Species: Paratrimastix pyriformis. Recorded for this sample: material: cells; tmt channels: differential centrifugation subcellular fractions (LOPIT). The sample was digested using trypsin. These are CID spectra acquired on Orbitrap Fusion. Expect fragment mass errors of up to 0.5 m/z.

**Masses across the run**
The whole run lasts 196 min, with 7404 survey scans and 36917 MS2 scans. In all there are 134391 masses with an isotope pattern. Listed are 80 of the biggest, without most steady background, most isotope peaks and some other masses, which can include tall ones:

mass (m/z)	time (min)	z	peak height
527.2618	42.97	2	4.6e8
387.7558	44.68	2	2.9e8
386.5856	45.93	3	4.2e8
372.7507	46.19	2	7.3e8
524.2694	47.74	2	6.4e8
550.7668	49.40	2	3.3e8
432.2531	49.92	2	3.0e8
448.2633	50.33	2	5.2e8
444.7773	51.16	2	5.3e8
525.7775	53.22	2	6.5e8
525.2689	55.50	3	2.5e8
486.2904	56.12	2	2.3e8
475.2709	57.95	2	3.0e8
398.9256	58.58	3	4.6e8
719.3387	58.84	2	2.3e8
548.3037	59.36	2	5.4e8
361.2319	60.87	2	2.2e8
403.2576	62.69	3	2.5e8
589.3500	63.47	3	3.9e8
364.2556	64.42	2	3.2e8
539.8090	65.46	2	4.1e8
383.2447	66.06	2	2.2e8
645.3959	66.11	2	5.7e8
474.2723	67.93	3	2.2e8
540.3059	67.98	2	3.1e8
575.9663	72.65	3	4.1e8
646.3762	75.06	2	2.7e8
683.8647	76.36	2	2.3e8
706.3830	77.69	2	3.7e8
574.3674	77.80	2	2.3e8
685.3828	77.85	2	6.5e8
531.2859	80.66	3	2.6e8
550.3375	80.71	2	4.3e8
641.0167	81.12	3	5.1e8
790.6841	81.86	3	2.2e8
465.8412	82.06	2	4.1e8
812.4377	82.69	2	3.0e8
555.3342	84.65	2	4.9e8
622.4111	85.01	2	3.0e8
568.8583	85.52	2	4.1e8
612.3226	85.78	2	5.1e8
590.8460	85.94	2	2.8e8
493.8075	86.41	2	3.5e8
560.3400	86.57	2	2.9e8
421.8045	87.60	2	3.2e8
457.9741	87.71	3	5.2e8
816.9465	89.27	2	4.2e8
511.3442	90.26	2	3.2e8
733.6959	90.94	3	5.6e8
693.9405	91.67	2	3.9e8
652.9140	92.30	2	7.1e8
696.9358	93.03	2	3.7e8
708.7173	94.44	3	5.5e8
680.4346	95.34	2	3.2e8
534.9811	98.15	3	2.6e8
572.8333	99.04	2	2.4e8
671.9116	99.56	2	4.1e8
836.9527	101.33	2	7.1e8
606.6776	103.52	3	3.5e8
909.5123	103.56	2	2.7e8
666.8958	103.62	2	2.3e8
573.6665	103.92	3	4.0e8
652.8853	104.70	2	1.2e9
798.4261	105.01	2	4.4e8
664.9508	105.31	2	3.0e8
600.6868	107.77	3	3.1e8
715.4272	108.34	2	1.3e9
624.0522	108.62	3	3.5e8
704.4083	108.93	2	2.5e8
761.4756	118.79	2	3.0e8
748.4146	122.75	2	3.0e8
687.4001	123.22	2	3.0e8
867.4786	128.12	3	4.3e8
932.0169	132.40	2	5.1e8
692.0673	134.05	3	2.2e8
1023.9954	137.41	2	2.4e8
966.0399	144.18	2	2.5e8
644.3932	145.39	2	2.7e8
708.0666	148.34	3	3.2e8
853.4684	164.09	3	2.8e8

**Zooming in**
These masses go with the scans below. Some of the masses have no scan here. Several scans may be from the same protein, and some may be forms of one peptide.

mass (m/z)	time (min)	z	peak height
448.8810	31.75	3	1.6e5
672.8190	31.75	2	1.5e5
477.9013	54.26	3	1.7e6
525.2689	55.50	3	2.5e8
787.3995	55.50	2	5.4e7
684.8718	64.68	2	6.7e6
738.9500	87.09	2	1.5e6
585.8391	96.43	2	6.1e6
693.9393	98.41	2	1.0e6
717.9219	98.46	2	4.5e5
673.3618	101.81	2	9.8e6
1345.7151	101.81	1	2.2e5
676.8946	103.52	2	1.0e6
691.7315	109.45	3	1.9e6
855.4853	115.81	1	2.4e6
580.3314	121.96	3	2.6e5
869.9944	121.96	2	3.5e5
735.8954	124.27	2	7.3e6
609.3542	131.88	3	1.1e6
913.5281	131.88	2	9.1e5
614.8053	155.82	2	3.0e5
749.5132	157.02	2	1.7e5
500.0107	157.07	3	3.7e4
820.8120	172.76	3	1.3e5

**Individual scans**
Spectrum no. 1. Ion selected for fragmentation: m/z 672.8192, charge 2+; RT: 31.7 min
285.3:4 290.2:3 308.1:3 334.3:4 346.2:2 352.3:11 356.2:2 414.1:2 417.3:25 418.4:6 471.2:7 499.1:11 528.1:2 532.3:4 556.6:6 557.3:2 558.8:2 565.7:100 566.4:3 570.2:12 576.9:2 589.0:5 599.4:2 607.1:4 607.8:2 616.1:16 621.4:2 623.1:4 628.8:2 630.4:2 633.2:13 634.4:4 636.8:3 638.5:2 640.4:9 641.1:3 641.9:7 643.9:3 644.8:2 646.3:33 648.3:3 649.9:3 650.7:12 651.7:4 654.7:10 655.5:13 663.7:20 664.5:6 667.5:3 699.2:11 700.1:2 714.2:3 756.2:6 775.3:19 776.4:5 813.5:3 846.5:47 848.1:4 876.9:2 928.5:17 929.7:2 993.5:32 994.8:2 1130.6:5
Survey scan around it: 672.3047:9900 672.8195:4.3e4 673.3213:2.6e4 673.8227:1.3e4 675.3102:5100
Peak labels: 346.2: y3 +GNR, 417.3: y4 +A, 532.3: y5 +D, 646.3: y7 +GG, 775.3: y8 +E, 846.5: y9 +A, 993.5: y10 +F, 1130.6: y11 +H, 565.7: y11(2+), 616.1: y12(2+) +T, 352.3: b3 +LTH, 499.1: b4 +F, 570.2: b5 +A, 699.2: b6 +E, 756.2: b7 +G, 813.5: b8 +G, 928.5: b9 +D, 334.3: b3-H2O, 471.2: a4, 663.7: parent-H2O(2+), 418.4: y4 iso1, 700.1: b6 iso1, 776.4: y8 iso1
First choice: LTHFAEGGDAGNR (99%)

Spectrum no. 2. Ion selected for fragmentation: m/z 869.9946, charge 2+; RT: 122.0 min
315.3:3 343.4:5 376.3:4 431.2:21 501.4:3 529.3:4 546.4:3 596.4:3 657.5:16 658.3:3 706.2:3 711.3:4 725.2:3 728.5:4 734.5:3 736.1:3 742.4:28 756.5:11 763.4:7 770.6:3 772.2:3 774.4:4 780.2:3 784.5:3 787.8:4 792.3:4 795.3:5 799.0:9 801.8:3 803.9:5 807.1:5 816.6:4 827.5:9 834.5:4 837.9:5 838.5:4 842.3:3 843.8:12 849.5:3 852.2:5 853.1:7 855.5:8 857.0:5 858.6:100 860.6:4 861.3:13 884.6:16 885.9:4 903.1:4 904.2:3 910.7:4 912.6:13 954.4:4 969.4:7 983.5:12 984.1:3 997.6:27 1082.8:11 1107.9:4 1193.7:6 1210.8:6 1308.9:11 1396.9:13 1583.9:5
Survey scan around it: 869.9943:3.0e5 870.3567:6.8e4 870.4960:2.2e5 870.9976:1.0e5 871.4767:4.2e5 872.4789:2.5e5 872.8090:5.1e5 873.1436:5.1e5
Peak labels: 431.2: y3 +QQR, 546.4: y4 +D, 742.4: y6 +PV, 855.5: y7 +I, 912.6: y8 +G, 983.5: y9 +A, 1082.8: y10 +V, 1210.8: y11 +Q, 1396.9: y12 +W, 343.4: b1 +[TMT6plex]-L, 657.5: b3 +WQ, 756.5: b4 +V, 827.5: b5 +A, 884.6: b6 +G, 997.6: b7 +I, 1308.9: b10 +PVD, 838.5: y7-NH3, 315.3: a1, 501.4: a2, 728.5: a4, 861.3: parent-H2O(2+), 658.3: b3 iso1
First choice: [TMT6plex]-LWQVAGIPVDQQR (99%)

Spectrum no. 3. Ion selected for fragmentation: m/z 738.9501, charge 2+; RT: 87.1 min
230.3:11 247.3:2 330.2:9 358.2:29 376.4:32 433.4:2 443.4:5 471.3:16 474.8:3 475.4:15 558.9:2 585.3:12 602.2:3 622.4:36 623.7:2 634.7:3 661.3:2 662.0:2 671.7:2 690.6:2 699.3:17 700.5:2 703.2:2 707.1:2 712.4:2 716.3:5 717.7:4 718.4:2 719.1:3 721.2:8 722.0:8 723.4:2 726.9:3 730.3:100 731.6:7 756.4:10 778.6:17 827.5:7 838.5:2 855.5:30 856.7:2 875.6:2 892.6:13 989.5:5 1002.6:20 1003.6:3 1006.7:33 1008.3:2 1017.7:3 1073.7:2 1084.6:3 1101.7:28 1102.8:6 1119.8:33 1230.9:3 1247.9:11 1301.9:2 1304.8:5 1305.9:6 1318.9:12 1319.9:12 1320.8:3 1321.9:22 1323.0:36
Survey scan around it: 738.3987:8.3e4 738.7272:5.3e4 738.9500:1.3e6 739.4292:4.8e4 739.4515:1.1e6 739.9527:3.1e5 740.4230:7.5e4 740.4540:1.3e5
Peak labels: 376.4: y1 +K[TMT6plex], 475.4: y2 +V, 622.4: y3 +F, 778.6: y5 +GV, 892.6: y6 +N, 1006.7: y7 +N, 1119.8: y8 +I, 358.2: b1 +[TMT6plex]-Q, 471.3: b2 +I, 585.3: b3 +N, 699.3: b4 +N, 756.4: b5 +G, 855.5: b6 +V, 1002.6: b7 +F, 1101.7: b8 +V, 875.6: y6-NH3, 989.5: y7-NH3, 838.5: b6-NH3, 1084.6: b8-NH3, 330.2: a1, 443.4: a2, 827.5: a6, 730.3: parent-H2O(2+), 700.5: b4 iso1, 1003.6: b7 iso1, 1102.8: b8 iso1
First choice: [TMT6plex]-QINNGVFVK[TMT6plex] (99%)

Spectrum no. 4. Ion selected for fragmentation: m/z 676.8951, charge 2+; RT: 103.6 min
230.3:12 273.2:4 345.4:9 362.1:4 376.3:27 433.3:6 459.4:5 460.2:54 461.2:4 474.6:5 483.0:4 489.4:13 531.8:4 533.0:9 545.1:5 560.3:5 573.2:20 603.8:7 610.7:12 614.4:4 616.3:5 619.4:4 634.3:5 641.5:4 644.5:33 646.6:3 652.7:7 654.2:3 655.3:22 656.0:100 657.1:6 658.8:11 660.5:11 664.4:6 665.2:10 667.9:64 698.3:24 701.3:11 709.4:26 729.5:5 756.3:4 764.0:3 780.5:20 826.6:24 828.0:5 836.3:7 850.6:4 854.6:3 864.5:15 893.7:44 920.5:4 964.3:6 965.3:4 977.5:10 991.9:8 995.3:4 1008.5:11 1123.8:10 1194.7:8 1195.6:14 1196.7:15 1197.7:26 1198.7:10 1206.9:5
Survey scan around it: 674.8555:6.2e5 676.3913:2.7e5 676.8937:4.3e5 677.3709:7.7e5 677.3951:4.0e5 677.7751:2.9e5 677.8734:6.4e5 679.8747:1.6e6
Peak labels: 376.3: y1 +K[TMT6plex], 489.4: y2 +L, 709.4: y4 +GY, 780.5: y5 +A, 893.7: y6 +L, 1008.5: y7 +D, 345.4: b1 +[TMT6plex]-D, 460.2: b2 +D, 573.2: b3 +L, 644.5: b4 +A, 701.3: b5 +G, 864.5: b6 +Y, 977.5: b7 +L, 667.9: parent-H2O(2+), 461.2: b2 iso1
First choice: [TMT6plex]-DDLAGYLK[TMT6plex] (99%)

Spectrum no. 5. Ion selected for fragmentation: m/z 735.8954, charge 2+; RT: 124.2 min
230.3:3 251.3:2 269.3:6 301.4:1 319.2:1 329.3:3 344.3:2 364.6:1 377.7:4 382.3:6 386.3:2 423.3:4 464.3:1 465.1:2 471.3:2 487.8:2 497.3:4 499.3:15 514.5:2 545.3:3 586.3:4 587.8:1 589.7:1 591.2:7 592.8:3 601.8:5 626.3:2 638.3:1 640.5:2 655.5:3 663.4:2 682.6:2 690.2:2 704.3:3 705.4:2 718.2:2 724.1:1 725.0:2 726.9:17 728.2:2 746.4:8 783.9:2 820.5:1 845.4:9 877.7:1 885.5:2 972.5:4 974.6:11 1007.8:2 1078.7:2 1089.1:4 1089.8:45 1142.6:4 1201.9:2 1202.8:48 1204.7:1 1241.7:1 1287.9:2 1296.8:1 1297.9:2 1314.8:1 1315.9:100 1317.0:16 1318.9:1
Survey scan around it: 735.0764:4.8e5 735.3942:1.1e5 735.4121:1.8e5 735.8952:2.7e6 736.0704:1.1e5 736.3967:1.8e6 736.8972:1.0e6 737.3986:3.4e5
Peak labels: 269.3: y2 +IH, 382.3: y3 +L, 497.3: y4 +D, 972.5: y8, 1142.6: y10 +GI, 329.3: b1 +[TMT6plex]-V, 386.3: b2 +G, 499.3: b3 +I, 586.3: b4 +S, 746.4: b5 +C[Carbamidomethyl], 845.4: b6 +V, 974.6: b7 +E, 1089.8: b8 +D, 1202.8: b9 +L, 1315.9: b10 +I, 251.3: y2-H2O, 726.9: parent-H2O(2+), 1317.0: b10 iso1
First choice: [TMT6plex]-VGISC[Carbamidomethyl]VEDLIH (99%)

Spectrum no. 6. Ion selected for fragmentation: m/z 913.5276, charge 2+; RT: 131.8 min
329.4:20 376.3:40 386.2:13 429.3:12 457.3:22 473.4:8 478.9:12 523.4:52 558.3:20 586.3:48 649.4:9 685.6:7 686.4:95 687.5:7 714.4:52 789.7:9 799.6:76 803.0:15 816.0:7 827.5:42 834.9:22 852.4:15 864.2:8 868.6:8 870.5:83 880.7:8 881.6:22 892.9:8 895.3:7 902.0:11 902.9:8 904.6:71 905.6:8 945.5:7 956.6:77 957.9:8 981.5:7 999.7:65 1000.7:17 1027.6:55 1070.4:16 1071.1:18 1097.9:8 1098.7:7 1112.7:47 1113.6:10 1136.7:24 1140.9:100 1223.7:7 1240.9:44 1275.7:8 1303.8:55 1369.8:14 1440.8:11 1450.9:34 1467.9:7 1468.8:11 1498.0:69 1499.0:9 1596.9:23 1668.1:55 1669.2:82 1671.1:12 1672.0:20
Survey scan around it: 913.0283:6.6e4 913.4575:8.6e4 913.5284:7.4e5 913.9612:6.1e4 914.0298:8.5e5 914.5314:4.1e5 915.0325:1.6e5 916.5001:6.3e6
Peak labels: 376.3: y1 +K[TMT6plex], 523.4: y2 +F, 686.4: y3 +Y, 799.6: y4 +L, 870.5: y5 +A, 999.7: y6 +E, 1112.7: y7 +L, 1240.9: y8 +Q, 1369.8: y9 +E, 685.6: y9(2+), 1440.8: y10 +A, 1498.0: y11 +G, 329.4: b1 +[TMT6plex]-V, 386.2: b2 +G, 457.3: b3 +A, 586.3: b4 +E, 714.4: b5 +Q, 827.5: b6 +L, 956.6: b7 +E, 1027.6: b8 +A, 1140.9: b9 +L, 1303.8: b10 +Y, 1450.9: b11 +F, 852.4: y5-H2O, 981.5: y6-H2O, 1223.7: y8-NH3, 429.3: a3, 558.3: a4, 1275.7: a10, 904.6: parent-H2O(2+), 687.5: y3 iso1, 1000.7: y6 iso1, 1113.6: y7 iso1, 1499.0: y11 iso1
First choice: [TMT6plex]-VGAEQLEALYFK[TMT6plex] (99%)

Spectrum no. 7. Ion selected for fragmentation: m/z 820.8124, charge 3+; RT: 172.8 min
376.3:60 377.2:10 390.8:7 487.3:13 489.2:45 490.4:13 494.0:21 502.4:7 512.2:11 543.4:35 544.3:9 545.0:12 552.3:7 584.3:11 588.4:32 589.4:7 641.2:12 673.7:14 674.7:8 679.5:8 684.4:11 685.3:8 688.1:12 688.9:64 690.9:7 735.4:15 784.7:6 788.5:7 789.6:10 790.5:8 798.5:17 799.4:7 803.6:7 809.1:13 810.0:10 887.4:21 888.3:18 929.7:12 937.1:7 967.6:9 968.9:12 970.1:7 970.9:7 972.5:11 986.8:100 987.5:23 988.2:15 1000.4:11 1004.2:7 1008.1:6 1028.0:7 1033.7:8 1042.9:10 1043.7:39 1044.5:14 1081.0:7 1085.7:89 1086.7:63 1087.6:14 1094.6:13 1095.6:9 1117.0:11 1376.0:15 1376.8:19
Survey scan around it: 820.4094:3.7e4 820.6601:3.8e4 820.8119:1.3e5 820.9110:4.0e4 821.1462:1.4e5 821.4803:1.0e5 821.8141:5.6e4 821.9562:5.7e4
Peak labels: 376.3: y1 +K[TMT6plex], 489.2: y2 +L, 588.4: y3 +V, 735.4: y4 +F, 1094.6: y7 +DDE, 688.9: y10(2+) +PLA, 584.3: b3 +[TMT6plex]-QIL, 798.5: b5 +TI, 929.7: b6 +M, 494.0: b7(2+) +G, 1085.7: b8 +V, 543.4: b8(2+), 937.1: b15(2+), 679.5: y10-H2O(2+), 986.8: b16(2+) or b7, 377.2: y1 iso1, 490.4: y2 iso1, 589.4: y3 iso1, 799.4: b5 iso1, 1086.7: b8 iso1, 1095.6: y7 iso1
First choice: [TMT6plex]-QILTIMGVPLADDEFVLK[TMT6plex] (99%)

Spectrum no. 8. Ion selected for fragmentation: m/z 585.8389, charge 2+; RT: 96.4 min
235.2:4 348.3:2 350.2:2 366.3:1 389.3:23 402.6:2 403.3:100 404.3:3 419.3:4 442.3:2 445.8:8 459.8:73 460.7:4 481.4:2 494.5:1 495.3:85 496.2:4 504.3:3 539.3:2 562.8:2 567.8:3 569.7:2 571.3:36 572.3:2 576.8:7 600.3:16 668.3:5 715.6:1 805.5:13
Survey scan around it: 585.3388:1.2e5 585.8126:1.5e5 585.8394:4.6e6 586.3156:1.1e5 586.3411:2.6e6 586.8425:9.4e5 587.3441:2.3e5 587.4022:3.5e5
Peak labels: 366.3: y3 +IAY, 600.3: y5 +PH, 442.3: b2 +[TMT6plex]-LV, 571.3: b3 +E, 668.3: b4 +P, 805.5: b5 +H, 403.3: b5(2+), 459.8: b6(2+) +I, 495.3: b7(2+) +A, 235.2: y2-H2O, 348.3: y3-H2O, 576.8: parent-H2O(2+), 572.3: b3 iso1
First choice: [TMT6plex]-LVEPHIAY (99%)

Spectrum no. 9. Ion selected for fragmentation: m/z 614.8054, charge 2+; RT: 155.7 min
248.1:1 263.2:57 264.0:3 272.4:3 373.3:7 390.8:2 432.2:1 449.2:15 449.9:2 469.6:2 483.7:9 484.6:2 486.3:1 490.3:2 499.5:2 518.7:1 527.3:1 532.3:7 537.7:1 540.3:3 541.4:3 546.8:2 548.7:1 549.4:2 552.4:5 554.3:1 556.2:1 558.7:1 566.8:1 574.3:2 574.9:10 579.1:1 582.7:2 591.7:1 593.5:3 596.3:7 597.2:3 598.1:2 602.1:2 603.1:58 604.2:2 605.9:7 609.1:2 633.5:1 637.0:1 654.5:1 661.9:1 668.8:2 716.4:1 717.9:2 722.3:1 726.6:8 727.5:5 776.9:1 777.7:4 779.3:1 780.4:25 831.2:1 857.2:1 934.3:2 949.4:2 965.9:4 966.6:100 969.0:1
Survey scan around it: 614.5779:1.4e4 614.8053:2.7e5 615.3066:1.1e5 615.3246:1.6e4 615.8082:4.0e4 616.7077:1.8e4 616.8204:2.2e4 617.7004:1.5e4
Peak labels: 263.2: y2 +PF, 449.2: y3 +W, 596.3: y4 +M[Oxidation], 780.4: b5, 966.6: b6 +W, 605.9: parent-H2O(2+), 597.2: y4 iso1
First choice: [TMT6plex]-AANFM[Oxidation]WPF (99%)

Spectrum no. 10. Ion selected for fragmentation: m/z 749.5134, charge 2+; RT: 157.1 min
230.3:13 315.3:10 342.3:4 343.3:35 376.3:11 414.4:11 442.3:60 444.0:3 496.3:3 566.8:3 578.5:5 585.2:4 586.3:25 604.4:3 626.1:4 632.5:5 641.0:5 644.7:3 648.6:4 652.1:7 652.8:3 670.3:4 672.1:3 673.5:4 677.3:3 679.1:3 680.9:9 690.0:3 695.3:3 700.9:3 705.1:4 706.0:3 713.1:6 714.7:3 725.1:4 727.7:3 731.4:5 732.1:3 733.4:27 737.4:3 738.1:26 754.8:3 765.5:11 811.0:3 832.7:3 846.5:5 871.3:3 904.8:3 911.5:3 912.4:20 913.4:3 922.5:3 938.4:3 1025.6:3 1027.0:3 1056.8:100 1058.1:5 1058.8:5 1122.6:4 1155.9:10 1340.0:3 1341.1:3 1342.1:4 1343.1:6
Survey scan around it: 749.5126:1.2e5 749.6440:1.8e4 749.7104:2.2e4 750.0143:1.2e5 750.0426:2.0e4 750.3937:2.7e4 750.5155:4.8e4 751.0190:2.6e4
Peak labels: 376.3: y1 +K[TMT6plex], 586.3: y3 +PL, 733.4: y4 +F, 846.5: y5 +I, 1056.8: y7 +PI, 1155.9: y8 +V, 578.5: y8(2+), 343.3: b1 +[TMT6plex]-L, 442.3: b2 +V, 765.5: b5 +PII, 912.4: b6 +F, 1122.6: b8 +PL, 315.3: a1, 414.4: a2, 913.4: b6 iso1
First choice: [TMT6plex]-LVPIIFPLK[TMT6plex] (99%)

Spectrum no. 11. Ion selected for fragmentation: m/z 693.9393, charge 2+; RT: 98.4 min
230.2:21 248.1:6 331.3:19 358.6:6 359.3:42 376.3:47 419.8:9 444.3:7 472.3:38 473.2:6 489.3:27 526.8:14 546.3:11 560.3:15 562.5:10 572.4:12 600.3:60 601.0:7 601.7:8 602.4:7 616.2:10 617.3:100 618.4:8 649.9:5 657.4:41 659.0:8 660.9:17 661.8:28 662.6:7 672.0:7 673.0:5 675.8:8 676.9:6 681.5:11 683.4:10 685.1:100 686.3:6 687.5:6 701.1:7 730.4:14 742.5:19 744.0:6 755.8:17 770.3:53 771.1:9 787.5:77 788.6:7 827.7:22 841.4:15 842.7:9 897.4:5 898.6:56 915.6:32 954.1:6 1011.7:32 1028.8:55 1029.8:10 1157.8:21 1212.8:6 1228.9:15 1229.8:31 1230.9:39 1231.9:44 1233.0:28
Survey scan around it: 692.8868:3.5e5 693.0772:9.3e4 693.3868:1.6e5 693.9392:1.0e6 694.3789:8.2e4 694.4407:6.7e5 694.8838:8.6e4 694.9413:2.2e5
Peak labels: 376.3: y1 +K[TMT6plex], 489.3: y2 +L, 560.3: y3 +A, 617.3: y4 +G, 730.4: y5 +I, 787.5: y6 +G, 915.6: y7 +Q, 1028.8: y8 +L, 359.3: b1 +[TMT6plex]-E, 472.3: b2 +L, 600.3: b3 +Q, 657.4: b4 +G, 770.3: b5 +I, 898.6: b7 +GA, 1011.7: b8 +L, 331.3: a1, 444.3: a2, 572.4: a3, 742.5: a5, 685.1: parent-H2O(2+), 473.2: b2 iso1, 618.4: y4 iso1, 771.1: b5 iso1, 788.6: y6 iso1, 1029.8: y8 iso1
First choice: [TMT6plex]-ELQGIGALK[TMT6plex] (99%)

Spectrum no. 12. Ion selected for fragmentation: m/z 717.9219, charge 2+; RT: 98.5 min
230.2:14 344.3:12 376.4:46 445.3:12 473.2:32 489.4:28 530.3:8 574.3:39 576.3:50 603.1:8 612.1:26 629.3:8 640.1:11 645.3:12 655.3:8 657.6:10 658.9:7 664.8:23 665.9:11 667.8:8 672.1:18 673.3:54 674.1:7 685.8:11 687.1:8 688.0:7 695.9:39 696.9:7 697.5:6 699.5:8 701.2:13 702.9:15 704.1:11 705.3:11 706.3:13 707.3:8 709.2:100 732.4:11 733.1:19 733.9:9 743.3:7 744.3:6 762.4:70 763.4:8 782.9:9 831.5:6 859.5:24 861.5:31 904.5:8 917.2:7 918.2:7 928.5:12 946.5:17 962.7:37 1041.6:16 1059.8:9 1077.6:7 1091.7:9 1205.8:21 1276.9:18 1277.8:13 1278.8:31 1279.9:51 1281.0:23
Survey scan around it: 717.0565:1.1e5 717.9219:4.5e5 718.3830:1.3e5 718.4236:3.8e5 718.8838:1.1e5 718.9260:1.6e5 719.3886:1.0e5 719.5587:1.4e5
Peak labels: 376.4: y1 +K[TMT6plex], 489.4: y2 +L, 576.3: y3 +S, 762.4: y4 +W, 861.5: y5 +V, 962.7: y6 +T, 1091.7: y7 +E, 344.3: b1 +[TMT6plex]-N, 473.2: b2 +E, 574.3: b3 +T, 673.3: b4 +V, 859.5: b5 +W, 946.5: b6 +S, 655.3: b4-H2O, 928.5: b6-H2O, 1041.6: b7-H2O, 445.3: a2, 645.3: a4, 831.5: a5, 709.2: parent-H2O(2+), 763.4: y4 iso1
First choice: [TMT6plex]-NETVWSLK[TMT6plex] (99%)

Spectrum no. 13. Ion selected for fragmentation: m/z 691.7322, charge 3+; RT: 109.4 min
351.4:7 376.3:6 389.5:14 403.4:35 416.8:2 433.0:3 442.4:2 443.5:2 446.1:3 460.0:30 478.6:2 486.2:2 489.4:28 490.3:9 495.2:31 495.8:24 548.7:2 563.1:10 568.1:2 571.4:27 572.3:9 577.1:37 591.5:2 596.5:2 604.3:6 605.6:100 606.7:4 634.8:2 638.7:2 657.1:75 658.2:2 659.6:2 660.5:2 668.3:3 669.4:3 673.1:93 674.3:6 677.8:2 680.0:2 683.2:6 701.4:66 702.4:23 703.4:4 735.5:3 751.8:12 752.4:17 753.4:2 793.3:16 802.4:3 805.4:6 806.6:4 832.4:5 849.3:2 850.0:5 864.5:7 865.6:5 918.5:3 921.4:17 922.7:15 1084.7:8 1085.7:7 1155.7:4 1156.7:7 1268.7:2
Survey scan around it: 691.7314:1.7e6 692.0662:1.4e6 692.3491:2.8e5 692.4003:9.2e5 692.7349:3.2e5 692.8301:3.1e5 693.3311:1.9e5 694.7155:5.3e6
Compared with scan 8, the neutral mass is about 902.51 Da heavier. The peaks in common include that scan's b2, b3, b4, b5, b5(2+), b6(2+) and b7(2+). Shifted by that mass: that scan's y3 to 1268.7 (y9 here).
Peak labels: 376.3: y1 +K[TMT6plex], 489.4: y2 +L, 604.3: y3 +N[Deamidated], 701.4: y4 +P, 864.5: y5 +Y, 921.4: y6 +G, 1084.7: y7 +Y, 1155.7: y8 +A, 1268.7: y9 +I, 634.8: y9(2+), 751.8: y11(2+) +PH, 442.4: b2 +[TMT6plex]-LV, 571.4: b3 +E, 668.3: b4 +P, 805.4: b5 +H, 403.4: b5(2+), 918.5: b6 +I, 460.0: b6(2+), 495.2: b7(2+) +A, 577.1: b8(2+) +Y, 605.6: b9(2+) +G, 735.5: b11(2+) +YP, 793.3: b12(2+) +N[Deamidated], 490.3: y2 iso1, 572.3: b3 iso1, 702.4: y4 iso1, 865.6: y5 iso1, 1085.7: y7 iso1
First choice: [TMT6plex]-LVEPHIAYGYPN[Deamidated]LK[TMT6plex] (99%)

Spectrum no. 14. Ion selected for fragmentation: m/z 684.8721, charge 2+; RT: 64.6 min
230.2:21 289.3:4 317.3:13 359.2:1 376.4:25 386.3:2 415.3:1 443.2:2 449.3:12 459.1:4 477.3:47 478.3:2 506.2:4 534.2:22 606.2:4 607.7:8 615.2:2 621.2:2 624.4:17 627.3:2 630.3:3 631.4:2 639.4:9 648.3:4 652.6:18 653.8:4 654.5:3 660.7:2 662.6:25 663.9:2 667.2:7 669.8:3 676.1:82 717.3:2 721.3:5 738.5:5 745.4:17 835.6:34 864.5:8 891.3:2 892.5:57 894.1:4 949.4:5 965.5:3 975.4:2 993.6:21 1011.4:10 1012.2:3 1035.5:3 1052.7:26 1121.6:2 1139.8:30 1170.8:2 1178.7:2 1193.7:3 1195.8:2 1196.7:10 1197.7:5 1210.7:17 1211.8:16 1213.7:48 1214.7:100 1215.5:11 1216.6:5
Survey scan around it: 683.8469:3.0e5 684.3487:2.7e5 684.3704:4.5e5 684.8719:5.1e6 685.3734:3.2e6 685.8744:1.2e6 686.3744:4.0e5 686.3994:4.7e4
Peak labels: 376.4: y1 +K[TMT6plex], 624.4: y3 +FT, 738.5: y4 +N, 835.6: y5 +P, 1052.7: y7 +C[Carbamidomethyl]G, 317.3: b1 +[TMT6plex]-S, 477.3: b2 +C[Carbamidomethyl], 534.2: b3 +G, 631.4: b4 +P, 745.4: b5 +N, 993.6: b7 +FT, 1035.5: y7-NH3, 289.3: a1, 449.3: a2, 506.2: a3, 864.5: a6, 965.5: a7, 892.5: y6 or b6, 676.1: parent-H2O(2+), 478.3: b2 iso1
First choice: [TMT6plex]-SC[Carbamidomethyl]GPNFTK[TMT6plex] (99%)

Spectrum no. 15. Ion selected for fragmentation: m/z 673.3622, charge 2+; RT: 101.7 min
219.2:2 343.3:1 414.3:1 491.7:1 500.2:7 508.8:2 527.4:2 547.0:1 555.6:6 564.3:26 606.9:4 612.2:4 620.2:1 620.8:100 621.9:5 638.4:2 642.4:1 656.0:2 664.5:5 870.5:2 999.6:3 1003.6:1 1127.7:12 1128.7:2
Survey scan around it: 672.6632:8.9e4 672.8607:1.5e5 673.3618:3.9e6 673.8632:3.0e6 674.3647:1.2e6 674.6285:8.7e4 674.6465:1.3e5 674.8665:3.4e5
Peak labels: 219.2: y2 +IS, 343.3: b1 +[TMT6plex]-I, 414.3: b2 +A, 527.4: b3 +L, 870.5: b6 +DNN, 999.6: b7 +E, 1127.7: b8 +Q, 664.5: parent-H2O(2+), 1128.7: b8 iso1
First choice: [TMT6plex]-IALDNNEQIS (90%)

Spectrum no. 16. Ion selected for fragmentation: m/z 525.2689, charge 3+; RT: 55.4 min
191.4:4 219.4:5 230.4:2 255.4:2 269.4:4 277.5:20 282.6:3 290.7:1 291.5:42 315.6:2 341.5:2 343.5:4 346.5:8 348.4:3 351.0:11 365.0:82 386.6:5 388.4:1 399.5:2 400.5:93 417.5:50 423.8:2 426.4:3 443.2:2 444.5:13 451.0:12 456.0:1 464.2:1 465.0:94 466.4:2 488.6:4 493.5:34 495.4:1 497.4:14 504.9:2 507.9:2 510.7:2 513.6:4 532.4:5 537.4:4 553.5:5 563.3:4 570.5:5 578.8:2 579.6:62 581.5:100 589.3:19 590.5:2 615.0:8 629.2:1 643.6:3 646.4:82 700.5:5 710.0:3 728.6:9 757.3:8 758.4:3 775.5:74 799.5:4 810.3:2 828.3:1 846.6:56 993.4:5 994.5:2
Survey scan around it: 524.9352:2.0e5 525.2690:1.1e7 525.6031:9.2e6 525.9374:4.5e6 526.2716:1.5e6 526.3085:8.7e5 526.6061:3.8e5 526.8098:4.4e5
Against scan 1, this peptide measures about 229.16 Da heavier. The peaks in common include scan 1's y3, y4, y5, y7, y8 and y9. Moved by the same mass: scan 1's b3 to 581.5, b4 to 728.6, b5 to 799.5.
Peak labels: 346.5: y3 +GNR, 417.5: y4 +A, 532.4: y5 +D, 589.3: y6 +G, 646.4: y7 +G, 775.5: y8 +E, 846.6: y9 +A, 497.4: y10(2+) +F, 343.5: b1 +[TMT6plex]-L, 444.5: b2 +T, 581.5: b3 +H, 291.5: b3(2+), 728.6: b4 +F, 365.0: b4(2+), 799.5: b5 +A, 400.5: b5(2+), 465.0: b6(2+) +E, 493.5: b7(2+) +G, 579.6: b9(2+) +GD, 615.0: b10(2+) +A, 643.6: b11(2+) +G, 426.4: b2-H2O, 570.5: b9-H2O(2+), 553.5: a3, 590.5: y6 iso1
First choice: [TMT6plex]-LTHFAEGGDAGNR (99%)

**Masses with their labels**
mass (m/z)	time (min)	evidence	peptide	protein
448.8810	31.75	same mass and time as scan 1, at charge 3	LTHFAEGGDAGNR	Multisubstrate pseudouridine synthase 7 (A0ABQ8USG0)
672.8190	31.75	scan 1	LTHFAEGGDAGNR	Multisubstrate pseudouridine synthase 7 (A0ABQ8USG0)
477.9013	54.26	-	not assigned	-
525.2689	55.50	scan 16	[TMT6plex]-LTHFAEGGDAGNR	Multisubstrate pseudouridine synthase 7 (A0ABQ8USG0)
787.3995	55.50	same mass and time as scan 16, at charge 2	[TMT6plex]-LTHFAEGGDAGNR	Multisubstrate pseudouridine synthase 7 (A0ABQ8USG0)
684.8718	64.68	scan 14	[TMT6plex]-SC[Carbamidomethyl]GPNFTK[TMT6plex]	Multisubstrate pseudouridine synthase 7 (A0ABQ8USG0)
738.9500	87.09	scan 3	[TMT6plex]-QINNGVFVK[TMT6plex]	Multisubstrate pseudouridine synthase 7 (A0ABQ8USG0)
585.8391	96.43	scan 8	[TMT6plex]-LVEPHIAY	Multisubstrate pseudouridine synthase 7 (A0ABQ8USG0)
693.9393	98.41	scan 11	[TMT6plex]-ELQGIGALK[TMT6plex]	NADPH--hemoprotein reductase (A0ABQ8USJ2)
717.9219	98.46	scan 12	[TMT6plex]-NETVWSLK[TMT6plex]	Ubiquitin-like domain-containing protein (A0ABQ8UXT8)
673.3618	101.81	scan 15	[TMT6plex]-IALDNNEQIS	Multisubstrate pseudouridine synthase 7 (A0ABQ8USG0)
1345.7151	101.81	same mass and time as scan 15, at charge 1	[TMT6plex]-IALDNNEQIS	Multisubstrate pseudouridine synthase 7 (A0ABQ8USG0)
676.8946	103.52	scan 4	[TMT6plex]-DDLAGYLK[TMT6plex]	NADPH--hemoprotein reductase (A0ABQ8USJ2)
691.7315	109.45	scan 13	[TMT6plex]-LVEPHIAYGYPN[Deamidated]LK[TMT6plex]	Multisubstrate pseudouridine synthase 7 (A0ABQ8USG0)
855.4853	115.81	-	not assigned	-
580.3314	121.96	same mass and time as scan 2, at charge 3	[TMT6plex]-LWQVAGIPVDQQR	Ubiquitin-like domain-containing protein (A0ABQ8UXT8)
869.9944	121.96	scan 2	[TMT6plex]-LWQVAGIPVDQQR	Ubiquitin-like domain-containing protein (A0ABQ8UXT8)
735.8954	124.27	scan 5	[TMT6plex]-VGISC[Carbamidomethyl]VEDLIH	Multisubstrate pseudouridine synthase 7 (A0ABQ8USG0)
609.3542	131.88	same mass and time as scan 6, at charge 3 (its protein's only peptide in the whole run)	[TMT6plex]-VGAEQLEALYFK[TMT6plex]	Phosphoinositide phospholipase C (A0ABQ8UP53) (rests on one peptide)
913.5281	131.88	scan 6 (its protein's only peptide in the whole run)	[TMT6plex]-VGAEQLEALYFK[TMT6plex]	Phosphoinositide phospholipase C (A0ABQ8UP53) (rests on one peptide)
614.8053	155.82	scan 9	[TMT6plex]-AANFM[Oxidation]WPF	Multisubstrate pseudouridine synthase 7 (A0ABQ8USG0)
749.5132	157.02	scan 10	[TMT6plex]-LVPIIFPLK[TMT6plex]	Ubiquitin-like domain-containing protein (A0ABQ8UXT8)
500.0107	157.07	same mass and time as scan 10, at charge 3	[TMT6plex]-LVPIIFPLK[TMT6plex]	Ubiquitin-like domain-containing protein (A0ABQ8UXT8)
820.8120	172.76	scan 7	[TMT6plex]-QILTIMGVPLADDEFVLK[TMT6plex]	Ubiquitin-like domain-containing protein (A0ABQ8UXT8)

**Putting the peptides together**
- Scans 1, 3, 5, 8, 9, 13, 14, 15 and 16: 8 peptides of Multisubstrate pseudouridine synthase 7 (PAPYR_1242, A0ABQ8USG0). These scans cover residues 753-761, 772-785, 804-813, 819-829, 833-848 and 861-873 of its 885 residues.
- Scans 2, 7, 10 and 12: 4 peptides of Ubiquitin-like domain-containing protein (PAPYR_2161, A0ABQ8UXT8). These scans cover residues 302-310, 348-365, 439-451 and 510-517 of its 594 residues.
- Scans 4 and 11: 2 peptides of NADPH--hemoprotein reductase (PAPYR_1278, A0ABQ8USJ2). These scans cover residues 173-181 and 901-908 of its 1163 residues.